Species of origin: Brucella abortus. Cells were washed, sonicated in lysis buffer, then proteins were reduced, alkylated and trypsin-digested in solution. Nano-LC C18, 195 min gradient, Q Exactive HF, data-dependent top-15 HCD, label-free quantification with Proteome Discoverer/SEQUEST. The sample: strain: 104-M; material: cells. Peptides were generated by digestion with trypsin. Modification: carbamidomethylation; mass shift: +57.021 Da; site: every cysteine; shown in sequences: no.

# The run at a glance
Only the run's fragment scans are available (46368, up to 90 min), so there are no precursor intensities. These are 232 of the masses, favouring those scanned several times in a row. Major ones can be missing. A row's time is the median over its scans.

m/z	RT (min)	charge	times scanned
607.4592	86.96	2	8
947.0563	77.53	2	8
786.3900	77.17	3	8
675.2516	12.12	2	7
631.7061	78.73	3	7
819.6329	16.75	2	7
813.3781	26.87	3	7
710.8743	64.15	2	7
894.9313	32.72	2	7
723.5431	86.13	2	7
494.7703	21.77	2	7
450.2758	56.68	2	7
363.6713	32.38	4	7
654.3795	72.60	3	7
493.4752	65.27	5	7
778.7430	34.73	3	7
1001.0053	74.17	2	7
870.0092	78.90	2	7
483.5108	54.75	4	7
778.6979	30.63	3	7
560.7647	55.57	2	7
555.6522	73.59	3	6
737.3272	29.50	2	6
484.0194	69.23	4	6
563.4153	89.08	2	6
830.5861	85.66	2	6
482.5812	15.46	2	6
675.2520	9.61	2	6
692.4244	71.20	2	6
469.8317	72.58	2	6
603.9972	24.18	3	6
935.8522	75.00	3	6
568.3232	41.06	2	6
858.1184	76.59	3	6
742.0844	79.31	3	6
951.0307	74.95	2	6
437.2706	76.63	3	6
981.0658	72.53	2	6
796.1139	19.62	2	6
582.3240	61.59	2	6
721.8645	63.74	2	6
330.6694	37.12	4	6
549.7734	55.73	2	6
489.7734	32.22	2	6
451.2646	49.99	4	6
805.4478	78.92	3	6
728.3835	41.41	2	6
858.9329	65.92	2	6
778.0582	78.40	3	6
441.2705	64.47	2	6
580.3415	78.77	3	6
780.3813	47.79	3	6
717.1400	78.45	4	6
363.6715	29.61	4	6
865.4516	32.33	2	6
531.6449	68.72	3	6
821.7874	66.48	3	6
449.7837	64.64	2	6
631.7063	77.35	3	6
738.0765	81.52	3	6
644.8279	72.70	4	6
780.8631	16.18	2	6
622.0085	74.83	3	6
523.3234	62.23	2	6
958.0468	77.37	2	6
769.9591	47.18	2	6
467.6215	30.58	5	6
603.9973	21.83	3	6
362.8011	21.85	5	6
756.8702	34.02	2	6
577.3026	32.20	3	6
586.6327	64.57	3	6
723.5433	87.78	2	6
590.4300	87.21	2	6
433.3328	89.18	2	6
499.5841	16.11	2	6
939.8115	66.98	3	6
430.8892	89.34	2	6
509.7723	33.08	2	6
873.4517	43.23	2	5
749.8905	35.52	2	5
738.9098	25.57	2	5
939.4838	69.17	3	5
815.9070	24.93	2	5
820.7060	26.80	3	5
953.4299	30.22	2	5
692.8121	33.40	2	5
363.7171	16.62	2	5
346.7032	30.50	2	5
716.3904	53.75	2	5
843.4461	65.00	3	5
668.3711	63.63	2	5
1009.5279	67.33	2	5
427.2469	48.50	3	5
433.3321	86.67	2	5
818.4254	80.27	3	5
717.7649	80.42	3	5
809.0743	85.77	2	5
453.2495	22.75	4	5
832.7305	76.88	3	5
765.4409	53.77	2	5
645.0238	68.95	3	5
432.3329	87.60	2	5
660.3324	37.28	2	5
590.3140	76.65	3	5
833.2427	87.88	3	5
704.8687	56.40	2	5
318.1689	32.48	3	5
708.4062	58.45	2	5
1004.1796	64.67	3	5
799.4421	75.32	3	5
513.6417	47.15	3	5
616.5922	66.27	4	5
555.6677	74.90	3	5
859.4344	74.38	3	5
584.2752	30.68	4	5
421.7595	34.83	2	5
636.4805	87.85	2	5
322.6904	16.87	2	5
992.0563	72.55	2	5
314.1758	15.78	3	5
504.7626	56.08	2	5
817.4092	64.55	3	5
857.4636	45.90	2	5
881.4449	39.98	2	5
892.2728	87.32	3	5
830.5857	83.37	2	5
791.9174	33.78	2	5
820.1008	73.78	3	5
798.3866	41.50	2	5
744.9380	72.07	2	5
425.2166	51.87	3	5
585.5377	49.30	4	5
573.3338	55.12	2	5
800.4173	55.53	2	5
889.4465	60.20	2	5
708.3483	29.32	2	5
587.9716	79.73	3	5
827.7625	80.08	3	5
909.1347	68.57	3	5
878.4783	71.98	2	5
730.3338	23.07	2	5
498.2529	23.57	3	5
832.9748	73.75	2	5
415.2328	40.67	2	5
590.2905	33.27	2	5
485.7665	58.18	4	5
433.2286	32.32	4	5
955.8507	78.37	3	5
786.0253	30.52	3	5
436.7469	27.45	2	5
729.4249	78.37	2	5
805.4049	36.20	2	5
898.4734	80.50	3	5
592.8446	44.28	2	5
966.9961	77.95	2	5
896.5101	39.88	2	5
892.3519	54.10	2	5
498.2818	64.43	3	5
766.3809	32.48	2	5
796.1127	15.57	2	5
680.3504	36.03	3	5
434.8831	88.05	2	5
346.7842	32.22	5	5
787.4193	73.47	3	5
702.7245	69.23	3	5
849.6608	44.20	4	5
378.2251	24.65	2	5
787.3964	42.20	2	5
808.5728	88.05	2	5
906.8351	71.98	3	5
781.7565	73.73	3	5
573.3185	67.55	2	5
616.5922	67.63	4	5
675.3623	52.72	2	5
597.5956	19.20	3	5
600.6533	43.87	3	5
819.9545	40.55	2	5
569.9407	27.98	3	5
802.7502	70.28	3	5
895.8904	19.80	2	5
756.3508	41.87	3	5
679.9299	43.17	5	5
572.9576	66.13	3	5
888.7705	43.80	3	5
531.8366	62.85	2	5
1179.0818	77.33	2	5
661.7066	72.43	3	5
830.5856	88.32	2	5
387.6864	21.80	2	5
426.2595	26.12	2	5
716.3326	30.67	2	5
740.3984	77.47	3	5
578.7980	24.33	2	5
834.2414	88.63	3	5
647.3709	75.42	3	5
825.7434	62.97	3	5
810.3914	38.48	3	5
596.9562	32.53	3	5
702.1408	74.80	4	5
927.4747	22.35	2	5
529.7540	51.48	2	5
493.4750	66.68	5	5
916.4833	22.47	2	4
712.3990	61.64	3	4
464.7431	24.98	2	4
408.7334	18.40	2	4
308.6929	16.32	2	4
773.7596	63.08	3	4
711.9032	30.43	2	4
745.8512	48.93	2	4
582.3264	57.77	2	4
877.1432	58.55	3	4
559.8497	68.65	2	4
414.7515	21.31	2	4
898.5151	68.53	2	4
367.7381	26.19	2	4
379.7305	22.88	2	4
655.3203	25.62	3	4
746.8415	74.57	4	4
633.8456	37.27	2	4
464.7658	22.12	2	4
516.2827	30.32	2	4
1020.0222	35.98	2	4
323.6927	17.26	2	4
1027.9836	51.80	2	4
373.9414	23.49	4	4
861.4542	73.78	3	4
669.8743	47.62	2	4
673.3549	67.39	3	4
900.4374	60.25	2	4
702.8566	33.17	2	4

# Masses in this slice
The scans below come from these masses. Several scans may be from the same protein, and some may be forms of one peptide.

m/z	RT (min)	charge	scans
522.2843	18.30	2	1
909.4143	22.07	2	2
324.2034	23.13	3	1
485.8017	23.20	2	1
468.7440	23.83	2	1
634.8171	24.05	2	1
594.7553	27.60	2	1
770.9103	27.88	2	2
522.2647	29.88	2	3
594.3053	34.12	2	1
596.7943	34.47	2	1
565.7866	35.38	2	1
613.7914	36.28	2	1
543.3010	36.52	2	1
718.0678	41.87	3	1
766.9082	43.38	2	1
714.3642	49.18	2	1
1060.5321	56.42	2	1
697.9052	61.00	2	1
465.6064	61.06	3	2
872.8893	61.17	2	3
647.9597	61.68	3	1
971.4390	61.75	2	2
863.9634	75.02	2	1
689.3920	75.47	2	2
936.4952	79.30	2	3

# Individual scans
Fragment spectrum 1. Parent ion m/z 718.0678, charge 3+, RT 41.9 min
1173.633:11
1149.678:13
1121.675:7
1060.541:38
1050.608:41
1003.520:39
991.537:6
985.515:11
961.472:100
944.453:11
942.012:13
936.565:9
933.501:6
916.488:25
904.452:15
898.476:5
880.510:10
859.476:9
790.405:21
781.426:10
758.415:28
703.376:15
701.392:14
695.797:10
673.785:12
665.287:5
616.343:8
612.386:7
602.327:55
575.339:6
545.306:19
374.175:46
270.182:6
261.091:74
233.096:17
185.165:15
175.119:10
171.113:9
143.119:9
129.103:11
Proposed peptide: GLVSVRPVAGNVSGTGVGPTTAR
Confidence: near certain, 99%
Assigned peaks: a2 = 143.12, b2 = 171.11, y1 = 175.12, b3 = 270.18, y5 = 545.31, b12 2+ = 575.34, y6 = 602.33, b6 = 612.39, y7 = 701.39, y8 = 758.42, y10 = 916.49, y20-NH3 2+ = 933.50, b10 = 936.57, y20 2+ = 942.01, y11-H2O = 985.52, y21 2+ = 991.54, y11 = 1003.52, b11 = 1050.61, a12 = 1121.68, b12 = 1149.68

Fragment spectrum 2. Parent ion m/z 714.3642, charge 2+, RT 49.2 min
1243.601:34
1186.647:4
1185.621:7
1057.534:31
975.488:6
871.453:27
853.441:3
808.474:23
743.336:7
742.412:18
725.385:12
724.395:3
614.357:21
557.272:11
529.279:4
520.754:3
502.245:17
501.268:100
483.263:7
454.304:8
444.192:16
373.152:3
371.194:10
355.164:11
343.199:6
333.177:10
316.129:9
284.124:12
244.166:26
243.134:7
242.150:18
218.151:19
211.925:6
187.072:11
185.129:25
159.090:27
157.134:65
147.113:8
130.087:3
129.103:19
Proposed peptide: AIGEWEQLPADAK
Confidence: near certain, 99%
Assigned peaks: y1-H2O = 129.10, y1-NH3 = 130.09, y1 = 147.11, a2 = 157.13, imm(W) = 159.09, b2 = 185.13, int GE = 187.07, y2 = 218.15, b3 = 242.15, int PAD = 284.12, int EW = 316.13, y3 = 333.18, a4 = 343.20, int PADA = 355.16, b4 = 371.19, int GEW = 373.15, int WEQ = 444.19, y5 = 501.27, y9-NH3 2+ = 520.75, a5 = 529.28, b5 = 557.27, y6 = 614.36, y7-H2O = 724.40, y7-NH3 = 725.39, y7 = 742.41, y8-H2O = 853.44, y8 = 871.45, y9 = 1057.53, y11 = 1243.60

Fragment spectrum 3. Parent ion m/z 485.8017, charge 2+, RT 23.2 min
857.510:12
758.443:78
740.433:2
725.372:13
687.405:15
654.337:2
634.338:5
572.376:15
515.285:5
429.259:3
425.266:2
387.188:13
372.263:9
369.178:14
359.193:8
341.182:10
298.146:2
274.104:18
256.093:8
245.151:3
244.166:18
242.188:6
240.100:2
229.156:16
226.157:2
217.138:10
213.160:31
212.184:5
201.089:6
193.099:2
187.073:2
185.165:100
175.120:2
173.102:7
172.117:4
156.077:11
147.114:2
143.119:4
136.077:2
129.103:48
Proposed peptide: LVADSLKPK
Confidence: near certain, 99%
Assigned peaks: y1-H2O = 129.10, y1 = 147.11, a2 = 185.17, int AD = 187.07, b2 = 213.16, y2-H2O = 226.16, int LK = 242.19, y2 = 244.17, int ADS-H2O = 256.09, int ADS = 274.10, y3 = 372.26, int ADSL = 387.19, y8 2+ = 429.26, y5 = 572.38, y6 = 687.41, y7-H2O = 740.43, y7 = 758.44, y8 = 857.51

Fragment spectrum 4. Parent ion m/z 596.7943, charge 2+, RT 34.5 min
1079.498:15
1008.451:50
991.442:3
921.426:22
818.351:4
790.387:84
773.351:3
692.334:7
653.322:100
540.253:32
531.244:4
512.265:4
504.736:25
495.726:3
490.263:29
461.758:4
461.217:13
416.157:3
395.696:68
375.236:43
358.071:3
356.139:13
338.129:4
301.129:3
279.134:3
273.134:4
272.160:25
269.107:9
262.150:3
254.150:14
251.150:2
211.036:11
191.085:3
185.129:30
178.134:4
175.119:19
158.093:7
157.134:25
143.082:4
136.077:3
Proposed peptide: LASMHYDLSR
Confidence: near certain, 99%
Assigned peaks: imm(Y) = 136.08, a2 = 157.13, y1-NH3 = 158.09, y1 = 175.12, b2 = 185.13, b3-H2O = 254.15, y2 = 262.15, int MH = 269.11, b3 = 272.16, int HY-CO = 273.13, int HY = 301.13, int SMH-H2O = 338.13, int SMH = 356.14, y3 = 375.24, y6 2+ = 395.70, int HYD = 416.16, y7 2+ = 461.22, y4 = 490.26, y8-H2O 2+ = 495.73, y8 2+ = 504.74, y9-H2O 2+ = 531.24, y5 = 653.32, y6 = 790.39, b7 = 818.35, y7 = 921.43, y8 = 1008.45, y9 = 1079.50

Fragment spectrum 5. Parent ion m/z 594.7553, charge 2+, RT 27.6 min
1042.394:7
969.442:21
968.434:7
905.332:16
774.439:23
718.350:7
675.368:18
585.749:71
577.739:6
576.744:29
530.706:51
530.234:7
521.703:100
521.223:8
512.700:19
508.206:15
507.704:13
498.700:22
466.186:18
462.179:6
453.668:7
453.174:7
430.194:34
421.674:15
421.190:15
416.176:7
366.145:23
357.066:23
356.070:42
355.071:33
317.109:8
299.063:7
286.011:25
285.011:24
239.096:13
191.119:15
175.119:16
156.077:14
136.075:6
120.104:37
Proposed peptide: no confident match

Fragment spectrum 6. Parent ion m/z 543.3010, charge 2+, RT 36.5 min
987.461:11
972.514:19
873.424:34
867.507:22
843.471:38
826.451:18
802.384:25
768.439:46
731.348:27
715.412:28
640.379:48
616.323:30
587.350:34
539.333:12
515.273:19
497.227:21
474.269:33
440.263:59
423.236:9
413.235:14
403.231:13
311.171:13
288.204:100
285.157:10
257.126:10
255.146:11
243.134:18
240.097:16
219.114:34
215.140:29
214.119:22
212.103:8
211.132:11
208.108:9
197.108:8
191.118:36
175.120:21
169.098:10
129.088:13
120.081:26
Proposed peptide: unknown
Several fragments fit a peptide of similar m/z: VNAADTPWGR, charge 2, m/z 543.77; its peaks: y1 = 175.12, b2 = 214.12, b3 = 285.16, y4 = 515.27, y5 = 616.32, y6 = 731.35, y7 = 802.38, y8 = 873.42, y9 = 987.46

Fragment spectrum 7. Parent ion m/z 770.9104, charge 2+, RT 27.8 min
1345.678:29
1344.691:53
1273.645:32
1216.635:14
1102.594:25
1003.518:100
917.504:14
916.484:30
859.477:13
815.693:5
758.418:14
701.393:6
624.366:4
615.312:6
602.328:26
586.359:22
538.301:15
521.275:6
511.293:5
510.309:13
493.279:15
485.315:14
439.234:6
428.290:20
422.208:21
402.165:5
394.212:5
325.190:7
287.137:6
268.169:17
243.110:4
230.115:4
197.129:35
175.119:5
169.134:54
Relative to scan 1, this peptide measures about 611.38 Da lighter. Recurring here: that scan's y1, y6, y7, y8, y10 and y11. Shifted by that mass: scan 1's b10 to 325.19 (b4 here), b11 to 439.23 (b5 here), b12 to 538.30 (b6 here).
Proposed peptide: PVAGNVSGTGVGPTTAR
Confidence: near certain, 99%
Assigned peaks: a2 = 169.13, y1 = 175.12, b2 = 197.13, int AGN = 243.11, b3 = 268.17, b4 = 325.19, b5-NH3 = 422.21, b5 = 439.23, a6 = 510.31, b6-NH3 = 521.28, b6 = 538.30, y6 = 602.33, y7 = 701.39, y8 = 758.42, y9 = 859.48, y10 = 916.48, y11 = 1003.52, y12 = 1102.59, y13 = 1216.64, y14 = 1273.65, y15 = 1344.69

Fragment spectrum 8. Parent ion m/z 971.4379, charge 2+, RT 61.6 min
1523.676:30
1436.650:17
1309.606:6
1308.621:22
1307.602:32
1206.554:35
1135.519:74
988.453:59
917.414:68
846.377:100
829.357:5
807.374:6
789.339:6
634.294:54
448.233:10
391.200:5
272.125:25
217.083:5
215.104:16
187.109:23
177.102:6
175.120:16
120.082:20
Proposed peptide: DVGFSETAFAAPDGESWR
Confidence: near certain, 99%
Assigned peaks: imm(F) = 120.08, y1 = 175.12, a2 = 187.11, b2 = 215.10, int SE = 217.08, b3 = 272.13, int VGFS = 391.20, y3 = 448.23, y5 = 634.29, b8-H2O = 789.34, y7-NH3 = 829.36, y7 = 846.38, y8 = 917.41, y9 = 988.45, y10 = 1135.52, y11 = 1206.55, y12 = 1307.60, y13 = 1436.65, y14 = 1523.68

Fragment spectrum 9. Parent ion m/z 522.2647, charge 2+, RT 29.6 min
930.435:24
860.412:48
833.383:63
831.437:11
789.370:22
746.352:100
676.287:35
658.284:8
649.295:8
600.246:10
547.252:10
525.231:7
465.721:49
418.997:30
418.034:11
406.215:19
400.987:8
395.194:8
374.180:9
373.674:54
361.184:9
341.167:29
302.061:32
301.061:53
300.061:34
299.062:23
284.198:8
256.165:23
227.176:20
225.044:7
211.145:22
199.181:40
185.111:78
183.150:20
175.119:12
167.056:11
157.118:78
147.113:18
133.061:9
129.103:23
Proposed peptide: LPSPQDMQK
Confidence: near certain, 99%
Assigned peaks: y1-H2O = 129.10, y1 = 147.11, a2 = 183.15, b2 = 211.15, y6 2+ = 373.67, y3 = 406.22, y8 2+ = 465.72, int PSPQD = 525.23, int PQDMQ = 600.25, y5 = 649.30, y6 = 746.35, y7 = 833.38, y8 = 930.44

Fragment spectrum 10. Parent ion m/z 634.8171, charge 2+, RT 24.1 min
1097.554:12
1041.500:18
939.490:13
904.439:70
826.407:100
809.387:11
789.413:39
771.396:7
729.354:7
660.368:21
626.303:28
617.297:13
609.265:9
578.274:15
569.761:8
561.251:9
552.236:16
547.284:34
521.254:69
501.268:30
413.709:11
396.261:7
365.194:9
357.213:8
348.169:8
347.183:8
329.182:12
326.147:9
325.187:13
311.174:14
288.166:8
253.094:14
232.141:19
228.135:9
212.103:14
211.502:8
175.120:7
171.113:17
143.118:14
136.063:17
Proposed peptide: LNHDEISVEGR
Confidence: near certain, 99%
Assigned peaks: y1 = 175.12, b2 = 228.14, y2 = 232.14, int HD = 253.09, b3-H2O = 347.18, b3-NH3 = 348.17, b3 = 365.19, y9 2+ = 521.25, y5 = 547.28, y10-NH3 2+ = 569.76, y10 2+ = 578.27, b5 = 609.27, precursor-NH3 2+ = 626.30, y6 = 660.37, y7-H2O = 771.40, y7 = 789.41, b7 = 809.39, y8 = 904.44, y9 = 1041.50
Probably mixed in: VAGTLPNNPEQK, charge 2, m/z 634.34; its peaks: b2 = 171.11, b4 = 329.18, y4 = 501.27, y6 = 729.35, y7 = 826.41, y8 = 939.49

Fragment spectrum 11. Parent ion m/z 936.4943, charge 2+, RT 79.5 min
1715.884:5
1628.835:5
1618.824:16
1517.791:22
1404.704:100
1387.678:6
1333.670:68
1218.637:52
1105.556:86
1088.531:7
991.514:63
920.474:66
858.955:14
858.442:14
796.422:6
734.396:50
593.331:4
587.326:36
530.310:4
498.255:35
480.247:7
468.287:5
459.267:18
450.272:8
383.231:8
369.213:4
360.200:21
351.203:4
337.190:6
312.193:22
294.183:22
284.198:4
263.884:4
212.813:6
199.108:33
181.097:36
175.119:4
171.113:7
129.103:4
Proposed peptide: GVPTIADLNAWFGAVANR
Confidence: near certain, 99%
Assigned peaks: a2 = 129.10, int AV = 171.11, y1 = 175.12, int PT-H2O = 181.10, int PT = 199.11, int PTI-H2O = 294.18, int PTI = 312.19, b4-H2O = 337.19, y3 = 360.20, int PTIA = 383.23, b5-H2O = 450.27, y4 = 459.27, b5 = 468.29, int PTIAD = 498.26, y5 = 530.31, y6 = 587.33, y7 = 734.40, y16 2+ = 858.44, y8 = 920.47, y9 = 991.51, y10-NH3 = 1088.53, y10 = 1105.56, y11 = 1218.64, y12 = 1333.67, y13-NH3 = 1387.68, y13 = 1404.70, y14 = 1517.79, y15 = 1618.82, y16 = 1715.88

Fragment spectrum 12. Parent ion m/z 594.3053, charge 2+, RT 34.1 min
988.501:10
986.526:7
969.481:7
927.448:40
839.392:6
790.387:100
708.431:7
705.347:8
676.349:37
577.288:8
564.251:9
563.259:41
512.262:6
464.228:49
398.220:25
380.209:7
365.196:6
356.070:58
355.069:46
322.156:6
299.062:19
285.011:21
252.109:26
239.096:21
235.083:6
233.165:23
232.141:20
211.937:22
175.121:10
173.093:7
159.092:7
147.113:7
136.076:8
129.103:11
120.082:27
Proposed peptide: FIHNIAMEGR
Confidence: near certain, 99%
Assigned peaks: imm(F) = 120.08, y1 = 175.12, y2 = 232.14, a2 = 233.17, int HN = 252.11, int IHN = 365.20, b3-H2O = 380.21, b3 = 398.22, y8 2+ = 464.23, b4 = 512.26, y5 = 563.26, y6 = 676.35, y7 = 790.39, y8 = 927.45

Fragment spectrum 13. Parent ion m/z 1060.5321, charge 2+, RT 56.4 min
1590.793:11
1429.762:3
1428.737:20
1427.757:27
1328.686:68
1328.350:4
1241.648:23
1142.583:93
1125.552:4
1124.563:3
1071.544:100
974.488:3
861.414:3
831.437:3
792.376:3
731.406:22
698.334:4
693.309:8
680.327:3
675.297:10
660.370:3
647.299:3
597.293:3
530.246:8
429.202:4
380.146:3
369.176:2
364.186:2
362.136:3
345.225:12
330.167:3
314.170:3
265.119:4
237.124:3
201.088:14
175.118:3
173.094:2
Proposed peptide: AELDTYVSVAPQDASVEGLR
Confidence: near certain, 99%
Assigned peaks: a2 = 173.09, y1 = 175.12, b2 = 201.09, int TY-CO = 237.12, int TY = 265.12, b3 = 314.17, int LDT = 330.17, y3 = 345.23, int DTY-H2O = 362.14, int TYV = 364.19, int DTY = 380.15, b4 = 429.20, b5 = 530.25, y6 = 660.37, b6-H2O = 675.30, b6 = 693.31, y7 = 731.41, b7 = 792.38, b8-H2O = 861.41, y9 = 974.49, y10 = 1071.54, y11-H2O = 1124.56, y11-NH3 = 1125.55, y11 = 1142.58, y12 = 1241.65, y13 = 1328.69, y14 = 1427.76, y15 = 1590.79

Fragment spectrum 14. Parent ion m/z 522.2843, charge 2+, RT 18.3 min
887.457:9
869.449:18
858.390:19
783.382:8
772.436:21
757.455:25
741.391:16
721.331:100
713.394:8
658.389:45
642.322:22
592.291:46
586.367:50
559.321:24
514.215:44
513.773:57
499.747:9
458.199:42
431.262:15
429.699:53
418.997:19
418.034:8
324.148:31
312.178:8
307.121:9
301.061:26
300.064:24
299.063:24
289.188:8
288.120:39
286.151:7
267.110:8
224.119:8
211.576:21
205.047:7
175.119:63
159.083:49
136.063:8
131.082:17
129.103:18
Proposed peptide: RDADALVQR
Confidence: near certain, 99%
Assigned peaks: y1 = 175.12, y2-NH3 = 286.15, b4 = 458.20, precursor-NH3 2+ = 513.77, y5 = 586.37, b6 = 642.32, a7 = 713.39, b7 = 741.39, y7 = 772.44, b8 = 869.45, y8 = 887.46

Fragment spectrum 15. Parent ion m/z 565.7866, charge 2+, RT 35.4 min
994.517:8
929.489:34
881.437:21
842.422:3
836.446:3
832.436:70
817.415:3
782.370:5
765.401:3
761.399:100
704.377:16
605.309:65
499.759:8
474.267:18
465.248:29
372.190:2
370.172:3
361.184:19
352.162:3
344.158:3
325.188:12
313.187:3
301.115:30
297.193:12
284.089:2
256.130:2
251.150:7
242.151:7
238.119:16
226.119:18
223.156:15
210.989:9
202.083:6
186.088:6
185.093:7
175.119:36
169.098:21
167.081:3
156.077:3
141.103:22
Proposed peptide: GGSPAGVMIADR
Confidence: near certain, 99%
Assigned peaks: int PA-CO = 141.10, int SP-H2O = 167.08, int PA = 169.10, y1 = 175.12, int SP = 185.09, b3 = 202.08, int PAG = 226.12, int SPA-H2O = 238.12, int SPA = 256.13, int PAGV = 325.19, y3-NH3 = 344.16, b5-H2O = 352.16, y3 = 361.18, b5 = 370.17, y9 2+ = 465.25, y4 = 474.27, y10-H2O 2+ = 499.76, y5 = 605.31, y6 = 704.38, y7 = 761.40, y8 = 832.44, y9 = 929.49

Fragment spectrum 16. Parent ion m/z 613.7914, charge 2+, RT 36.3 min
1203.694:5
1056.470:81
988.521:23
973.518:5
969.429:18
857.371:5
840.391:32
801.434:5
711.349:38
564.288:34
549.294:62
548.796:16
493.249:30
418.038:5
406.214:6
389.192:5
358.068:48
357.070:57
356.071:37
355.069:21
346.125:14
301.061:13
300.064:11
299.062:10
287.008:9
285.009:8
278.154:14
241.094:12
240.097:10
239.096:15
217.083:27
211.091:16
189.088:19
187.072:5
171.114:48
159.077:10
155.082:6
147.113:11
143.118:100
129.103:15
Proposed peptide: AVSEEFASQMK
Confidence: near certain, 99%
Assigned peaks: y1-H2O = 129.10, a2 = 143.12, y1 = 147.11, int AS = 159.08, b2 = 171.11, int SE-CO = 189.09, int SE = 217.08, y2 = 278.15, int SEE = 346.13, y3-NH3 = 389.19, y3 = 406.21, y4 = 493.25, y5 = 564.29, y6 = 711.35, y7 = 840.39, y8 = 969.43, y9 = 1056.47

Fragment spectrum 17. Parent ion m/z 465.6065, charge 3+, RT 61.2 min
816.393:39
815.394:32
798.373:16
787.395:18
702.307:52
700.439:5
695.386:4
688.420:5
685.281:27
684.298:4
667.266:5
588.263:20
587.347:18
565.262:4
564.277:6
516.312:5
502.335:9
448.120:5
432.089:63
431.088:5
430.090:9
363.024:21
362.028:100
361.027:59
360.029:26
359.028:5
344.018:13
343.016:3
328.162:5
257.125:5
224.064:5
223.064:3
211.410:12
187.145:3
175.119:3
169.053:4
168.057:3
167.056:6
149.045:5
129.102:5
Proposed peptide: QPDAAVLIAANALK
Confidence: toss-up, 60%
Assigned peaks: y1-H2O = 129.10, y5 = 516.31, b6-H2O = 564.28, b6-NH3 = 565.26, y6 = 587.35, y7 = 700.44

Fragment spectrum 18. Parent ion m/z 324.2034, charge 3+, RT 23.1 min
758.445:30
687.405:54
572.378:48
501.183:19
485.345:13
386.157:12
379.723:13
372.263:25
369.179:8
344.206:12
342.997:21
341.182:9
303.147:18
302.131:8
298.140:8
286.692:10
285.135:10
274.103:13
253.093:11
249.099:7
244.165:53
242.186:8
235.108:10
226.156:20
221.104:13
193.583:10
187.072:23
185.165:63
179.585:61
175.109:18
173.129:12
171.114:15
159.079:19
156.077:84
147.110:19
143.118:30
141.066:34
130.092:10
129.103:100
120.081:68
The same neutral mass as scan 3, in a different charge state and at about the same time. The peaks in common include scan 3's y1, y2, y3, y5, y6 and y7.
Proposed peptide: LVADSLKPK
Confidence: near certain, 99%
Assigned peaks: y1-H2O = 129.10, y1 = 147.11, a2 = 185.17, y2-H2O = 226.16, y2 = 244.17, int ADS = 274.10, y5 2+ = 286.69, y6 2+ = 344.21, y3 = 372.26, y7 2+ = 379.72, y4 = 485.35, y5 = 572.38, y6 = 687.41, y7 = 758.45

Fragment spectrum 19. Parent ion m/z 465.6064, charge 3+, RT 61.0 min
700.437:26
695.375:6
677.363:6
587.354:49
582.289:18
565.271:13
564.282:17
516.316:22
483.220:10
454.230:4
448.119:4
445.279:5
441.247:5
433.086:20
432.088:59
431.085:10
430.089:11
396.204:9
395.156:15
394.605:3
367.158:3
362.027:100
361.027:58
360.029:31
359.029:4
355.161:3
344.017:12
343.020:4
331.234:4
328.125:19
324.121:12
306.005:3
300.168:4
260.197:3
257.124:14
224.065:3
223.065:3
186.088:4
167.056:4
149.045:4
Proposed peptide: QPDAAVLIAANALK
Confidence: near certain, 99%
Assigned peaks: int AAN = 257.12, y2 = 260.20, b3-NH3 = 324.12, y3 = 331.23, int PDAA = 355.16, b4-NH3 = 395.16, y4 = 445.28, int PDAAV = 454.23, b5 = 483.22, y5 = 516.32, b6-H2O = 564.28, b6 = 582.29, y6 = 587.35, b7-H2O = 677.36, b7 = 695.38, y7 = 700.44

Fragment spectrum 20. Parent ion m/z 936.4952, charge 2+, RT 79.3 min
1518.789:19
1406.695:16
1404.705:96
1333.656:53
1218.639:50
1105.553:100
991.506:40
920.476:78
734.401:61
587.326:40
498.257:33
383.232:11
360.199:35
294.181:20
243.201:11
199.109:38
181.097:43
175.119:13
The same precursor as scan 11 and at about the same time. Shared peaks include that scan's y6, y7, y8, y9, y10, y11, y12 and y13.
Proposed peptide: GVPTIADLNAWFGAVANR
Confidence: near certain, 99%
Assigned peaks: y1 = 175.12, int PT-H2O = 181.10, int PT = 199.11, y3 = 360.20, int PTIA = 383.23, int PTIAD = 498.26, y6 = 587.33, y7 = 734.40, y8 = 920.48, y9 = 991.51, y10 = 1105.55, y11 = 1218.64, y12 = 1333.66, y13 = 1404.71

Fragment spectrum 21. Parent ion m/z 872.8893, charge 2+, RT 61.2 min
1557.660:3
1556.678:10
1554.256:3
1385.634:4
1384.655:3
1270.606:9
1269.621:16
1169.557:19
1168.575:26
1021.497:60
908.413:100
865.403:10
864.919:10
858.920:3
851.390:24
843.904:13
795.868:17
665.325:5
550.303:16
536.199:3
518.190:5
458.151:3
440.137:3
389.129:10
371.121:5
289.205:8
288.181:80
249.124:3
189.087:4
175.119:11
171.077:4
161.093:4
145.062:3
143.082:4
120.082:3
Proposed peptide: none found

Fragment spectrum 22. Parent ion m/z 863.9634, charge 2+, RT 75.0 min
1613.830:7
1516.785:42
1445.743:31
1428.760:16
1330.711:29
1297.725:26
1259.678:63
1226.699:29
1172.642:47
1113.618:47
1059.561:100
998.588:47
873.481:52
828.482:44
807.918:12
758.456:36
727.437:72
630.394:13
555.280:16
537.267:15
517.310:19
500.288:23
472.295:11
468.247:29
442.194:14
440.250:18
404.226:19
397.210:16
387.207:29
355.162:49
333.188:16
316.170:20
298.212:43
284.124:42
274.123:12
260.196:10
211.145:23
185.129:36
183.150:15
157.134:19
Proposed peptide: LPADASLWDQLLASAR
Confidence: near certain, 99%
Assigned peaks: a2 = 183.15, b2 = 211.15, int PAD = 284.12, y3 = 333.19, int PADA = 355.16, b4 = 397.21, y4 = 404.23, a5 = 440.25, int PADAS = 442.19, b5 = 468.25, y5-NH3 = 500.29, y5 = 517.31, b6-H2O = 537.27, b6 = 555.28, y6 = 630.39, y7 = 758.46, y8 = 873.48, y9 = 1059.56, y10 = 1172.64, y11 = 1259.68, y12 = 1330.71, y13 = 1445.74, y14 = 1516.79, y15 = 1613.83
Probably mixed in: ALIMALDGLTPEQILK, charge 2, m/z 863.50; its peaks: b2 = 185.13, y2 = 260.20, b3 = 298.21, y6 = 727.44, y7 = 828.48, y9 = 998.59, y10 = 1113.62, y11 = 1226.70

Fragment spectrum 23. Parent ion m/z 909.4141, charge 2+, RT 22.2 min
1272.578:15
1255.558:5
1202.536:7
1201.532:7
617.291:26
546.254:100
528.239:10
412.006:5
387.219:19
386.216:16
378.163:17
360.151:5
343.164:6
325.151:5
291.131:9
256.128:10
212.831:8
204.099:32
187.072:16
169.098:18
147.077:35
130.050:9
Proposed peptide: APVTGASDNTTGEAPASSGQ
Confidence: very likely, 90%
Assigned peaks: y1-NH3 = 130.05, y1 = 147.08, b2 = 169.10, y2-NH3 = 187.07, y2 = 204.10, int PAS = 256.13, y3 = 291.13, int PASS = 343.16, y4-H2O = 360.15, y4 = 378.16, y6-H2O = 528.24, y6 = 546.25, y7 = 617.29, b13 = 1201.53, b13 iso1 = 1202.54, b14-NH3 = 1255.56, b14 = 1272.58

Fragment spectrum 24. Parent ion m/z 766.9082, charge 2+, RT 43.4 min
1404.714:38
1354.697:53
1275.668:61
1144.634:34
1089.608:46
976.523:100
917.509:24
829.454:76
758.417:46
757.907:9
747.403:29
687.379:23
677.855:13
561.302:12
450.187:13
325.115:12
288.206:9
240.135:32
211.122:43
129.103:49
Proposed peptide: KEGELFAASLQSPR
Confidence: near certain, 99%
Assigned peaks: b2-H2O = 240.14, y6 = 687.38, precursor-H2O 2+ = 757.91, y7 = 758.42, y8 = 829.45, y9 = 976.52, y10 = 1089.61, y12 = 1275.67, y13 = 1404.71

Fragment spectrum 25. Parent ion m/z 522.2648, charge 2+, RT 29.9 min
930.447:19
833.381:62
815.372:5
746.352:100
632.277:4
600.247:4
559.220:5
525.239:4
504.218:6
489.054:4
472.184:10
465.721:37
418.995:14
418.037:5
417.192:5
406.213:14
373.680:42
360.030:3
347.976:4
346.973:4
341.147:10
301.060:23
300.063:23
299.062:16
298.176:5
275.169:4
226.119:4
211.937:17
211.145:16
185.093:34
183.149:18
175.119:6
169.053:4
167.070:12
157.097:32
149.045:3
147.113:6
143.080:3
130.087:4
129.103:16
The same precursor as scan 9 and at about the same time. The peaks in common include scan 9's b2, y1, y3, y6, y6 2+, y7, y8 and y8 2+.
Proposed peptide: LPSPQDMQK
Confidence: near certain, 99%
Assigned peaks: y1-H2O = 129.10, y1-NH3 = 130.09, y1 = 147.11, int PS-CO = 157.10, a2 = 183.15, int PS = 185.09, b2 = 211.15, int PQ = 226.12, y2 = 275.17, b3 = 298.18, int PQD = 341.15, y6 2+ = 373.68, y3 = 406.21, y7 2+ = 417.19, y8 2+ = 465.72, int PQDM = 472.18, y4-NH3 = 504.22, int PQDMQ = 600.25, y5-NH3 = 632.28, y6 = 746.35, y7-H2O = 815.37, y7 = 833.38, y8 = 930.45

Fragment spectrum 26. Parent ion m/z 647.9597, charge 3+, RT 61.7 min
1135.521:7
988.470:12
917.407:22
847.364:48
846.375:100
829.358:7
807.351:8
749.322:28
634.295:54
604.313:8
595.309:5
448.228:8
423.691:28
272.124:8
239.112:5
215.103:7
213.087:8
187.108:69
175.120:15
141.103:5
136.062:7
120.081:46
The same neutral mass as scan 8, in a different charge state and at about the same time. Shared peaks include that scan's b2, b3, y1, y3, y5, y7, y8 and y10.
Proposed peptide: DVGFSETAFAAPDGESWR
Confidence: near certain, 99%
Assigned peaks: imm(F) = 120.08, y1 = 175.12, a2 = 187.11, int PD = 213.09, b2 = 215.10, b3 = 272.12, y7 2+ = 423.69, y3 = 448.23, y5 = 634.30, y6 = 749.32, b8 = 807.35, y7 = 846.38, y8 = 917.41, y10 = 1135.52

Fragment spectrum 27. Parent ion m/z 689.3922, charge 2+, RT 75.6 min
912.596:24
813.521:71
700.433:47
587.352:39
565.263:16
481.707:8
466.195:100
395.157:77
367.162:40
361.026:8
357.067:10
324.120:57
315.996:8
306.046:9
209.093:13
Against scan 19, the neutral mass is about 17.03 Da lighter. Recurring here: that scan's y6 and y7. Moved by the same mass: scan 19's b5 to 466.20, b6 to 565.26.
Proposed peptide: [Gln->pyro-Glu]-QPDAAVLIAANALK
Confidence: near certain, 99%
Assigned peaks: b2 = 209.09, b3 = 324.12, a4 = 367.16, b4 = 395.16, b5 = 466.20, b6 = 565.26, y6 = 587.35, y7 = 700.43, y8 = 813.52, y9 = 912.60

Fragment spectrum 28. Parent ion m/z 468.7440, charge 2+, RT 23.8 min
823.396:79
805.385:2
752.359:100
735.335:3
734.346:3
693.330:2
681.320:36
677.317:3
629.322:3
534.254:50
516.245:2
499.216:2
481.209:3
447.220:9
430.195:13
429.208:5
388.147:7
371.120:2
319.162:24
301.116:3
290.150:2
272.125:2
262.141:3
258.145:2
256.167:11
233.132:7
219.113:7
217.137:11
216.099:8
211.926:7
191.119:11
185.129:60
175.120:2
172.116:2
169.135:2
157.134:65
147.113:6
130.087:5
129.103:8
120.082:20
Proposed peptide: IAAFSQGDK
Confidence: near certain, 99%
Assigned peaks: imm(F) = 120.08, y1-H2O = 129.10, y1-NH3 = 130.09, y1 = 147.11, a2 = 157.13, b2 = 185.13, int AF-CO = 191.12, int SQ = 216.10, int AF = 219.11, b3 = 256.17, y2 = 262.14, int AAF = 290.15, int QGD = 301.12, y3 = 319.16, int SQGD = 388.15, y4-H2O = 429.21, y4-NH3 = 430.20, y4 = 447.22, y5-H2O = 516.25, y5 = 534.25, y6 = 681.32, y7-H2O = 734.35, y7-NH3 = 735.34, y7 = 752.36, y8-H2O = 805.39, y8 = 823.40

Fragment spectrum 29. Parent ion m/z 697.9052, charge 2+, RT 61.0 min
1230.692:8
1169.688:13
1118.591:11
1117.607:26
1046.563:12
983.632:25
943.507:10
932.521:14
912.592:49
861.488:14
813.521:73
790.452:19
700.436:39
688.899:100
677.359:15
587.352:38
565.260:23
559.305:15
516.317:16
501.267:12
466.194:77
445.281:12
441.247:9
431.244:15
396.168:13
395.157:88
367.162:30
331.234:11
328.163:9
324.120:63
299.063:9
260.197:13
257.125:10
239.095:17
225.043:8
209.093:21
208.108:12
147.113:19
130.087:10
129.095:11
Same neutral mass as scan 19, in a different charge state and at about the same time. The peaks in common include scan 19's y2, y3, y4, y5, y6 and y7.
Proposed peptide: QPDAAVLIAANALK
Confidence: near certain, 99%
Assigned peaks: y1-NH3 = 130.09, y1 = 147.11, b2-H2O = 208.11, b2-NH3 = 209.09, int AAN = 257.13, y2 = 260.20, b3-NH3 = 324.12, int AANA = 328.16, y3 = 331.23, b4-NH3 = 395.16, y4 = 445.28, b5-NH3 = 466.19, y5 = 516.32, b6-NH3 = 565.26, y6 = 587.35, b7-H2O = 677.36, precursor-H2O 2+ = 688.90, y7 = 700.44, b8-H2O = 790.45, y8 = 813.52, b9-H2O = 861.49, y9 = 912.59, b10-H2O = 932.52, y10 = 983.63, b11-H2O = 1046.56, b12-H2O = 1117.61, b12-NH3 = 1118.59, y12 = 1169.69, b13-H2O = 1230.69

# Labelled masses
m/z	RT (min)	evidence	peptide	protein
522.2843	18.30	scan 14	RDADALVQR	Phage-related protein (Q57B10)
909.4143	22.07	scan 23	APVTGASDNTTGEAPASSGQ	Phage-related protein (Q57B10)
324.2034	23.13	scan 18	LVADSLKPK	Phage-related protein (Q57B10)
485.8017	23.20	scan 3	LVADSLKPK	Phage-related protein (Q57B10)
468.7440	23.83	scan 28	IAAFSQGDK	Phenazine biosynthesis protein, PhzF family (Q57FQ8)
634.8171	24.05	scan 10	LNHDEISVEGR	Phenazine biosynthesis protein, PhzF family (Q57FQ8)
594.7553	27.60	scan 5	unknown	-
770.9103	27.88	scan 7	PVAGNVSGTGVGPTTAR	Phage-related protein (Q57B10)
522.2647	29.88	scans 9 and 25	LPSPQDMQK	Phenazine biosynthesis protein, PhzF family (Q57FQ8)
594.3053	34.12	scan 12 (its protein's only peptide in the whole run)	FIHNIAMEGR	IolB protein (Q578K1) (rests on one peptide)
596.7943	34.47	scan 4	LASMHYDLSR	Phenazine biosynthesis protein, PhzF family (Q57FQ8)
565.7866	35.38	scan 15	GGSPAGVMIADR	Phenazine biosynthesis protein, PhzF family (Q57FQ8)
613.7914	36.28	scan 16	AVSEEFASQMK	Phage-related protein (Q57B10)
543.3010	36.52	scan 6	unknown	-
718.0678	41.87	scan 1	GLVSVRPVAGNVSGTGVGPTTAR	Phage-related protein (Q57B10)
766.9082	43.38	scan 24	KEGELFAASLQSPR	Phenazine biosynthesis protein, PhzF family (Q57FQ8)
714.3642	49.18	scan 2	AIGEWEQLPADAK	Phage-related protein (Q57B10)
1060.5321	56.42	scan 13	AELDTYVSVAPQDASVEGLR	Phage-related protein (Q57B10)
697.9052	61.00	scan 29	QPDAAVLIAANALK	Phage-related protein (Q57B10)
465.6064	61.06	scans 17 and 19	QPDAAVLIAANALK	Phage-related protein (Q57B10)
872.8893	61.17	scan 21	unknown	-
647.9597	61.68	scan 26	DVGFSETAFAAPDGESWR	Phenazine biosynthesis protein, PhzF family (Q57FQ8)
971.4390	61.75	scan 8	DVGFSETAFAAPDGESWR	Phenazine biosynthesis protein, PhzF family (Q57FQ8)
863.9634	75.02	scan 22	LPADASLWDQLLASAR	Phage-related protein (Q57B10)
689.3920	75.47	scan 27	[Gln->pyro-Glu]-QPDAAVLIAANALK	Phage-related protein (Q57B10)
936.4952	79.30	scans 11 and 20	GVPTIADLNAWFGAVANR	Phage-related protein (Q57B10)

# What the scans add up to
- Scans 1, 2, 3, 7, 11, 13, 14, 16, 18, 19, 20, 22, 23, 27 and 29: 11 peptides of Phage-related protein (BruAb1_1862, Q57B10). These scans cover residues 270-283, 294-313, 319-336, 344-382, 395-418 and 421-458 of its 458 residues. Scan 17 may belong here too.
- Scans 4, 8, 9, 10, 15, 24, 25, 26 and 28: 7 peptides of Phenazine biosynthesis protein, PhzF family (BruAb1_0110, Q57FQ8). These scans cover residues 6-35, 39-56, 93-117 and 168-177 of its 276 residues.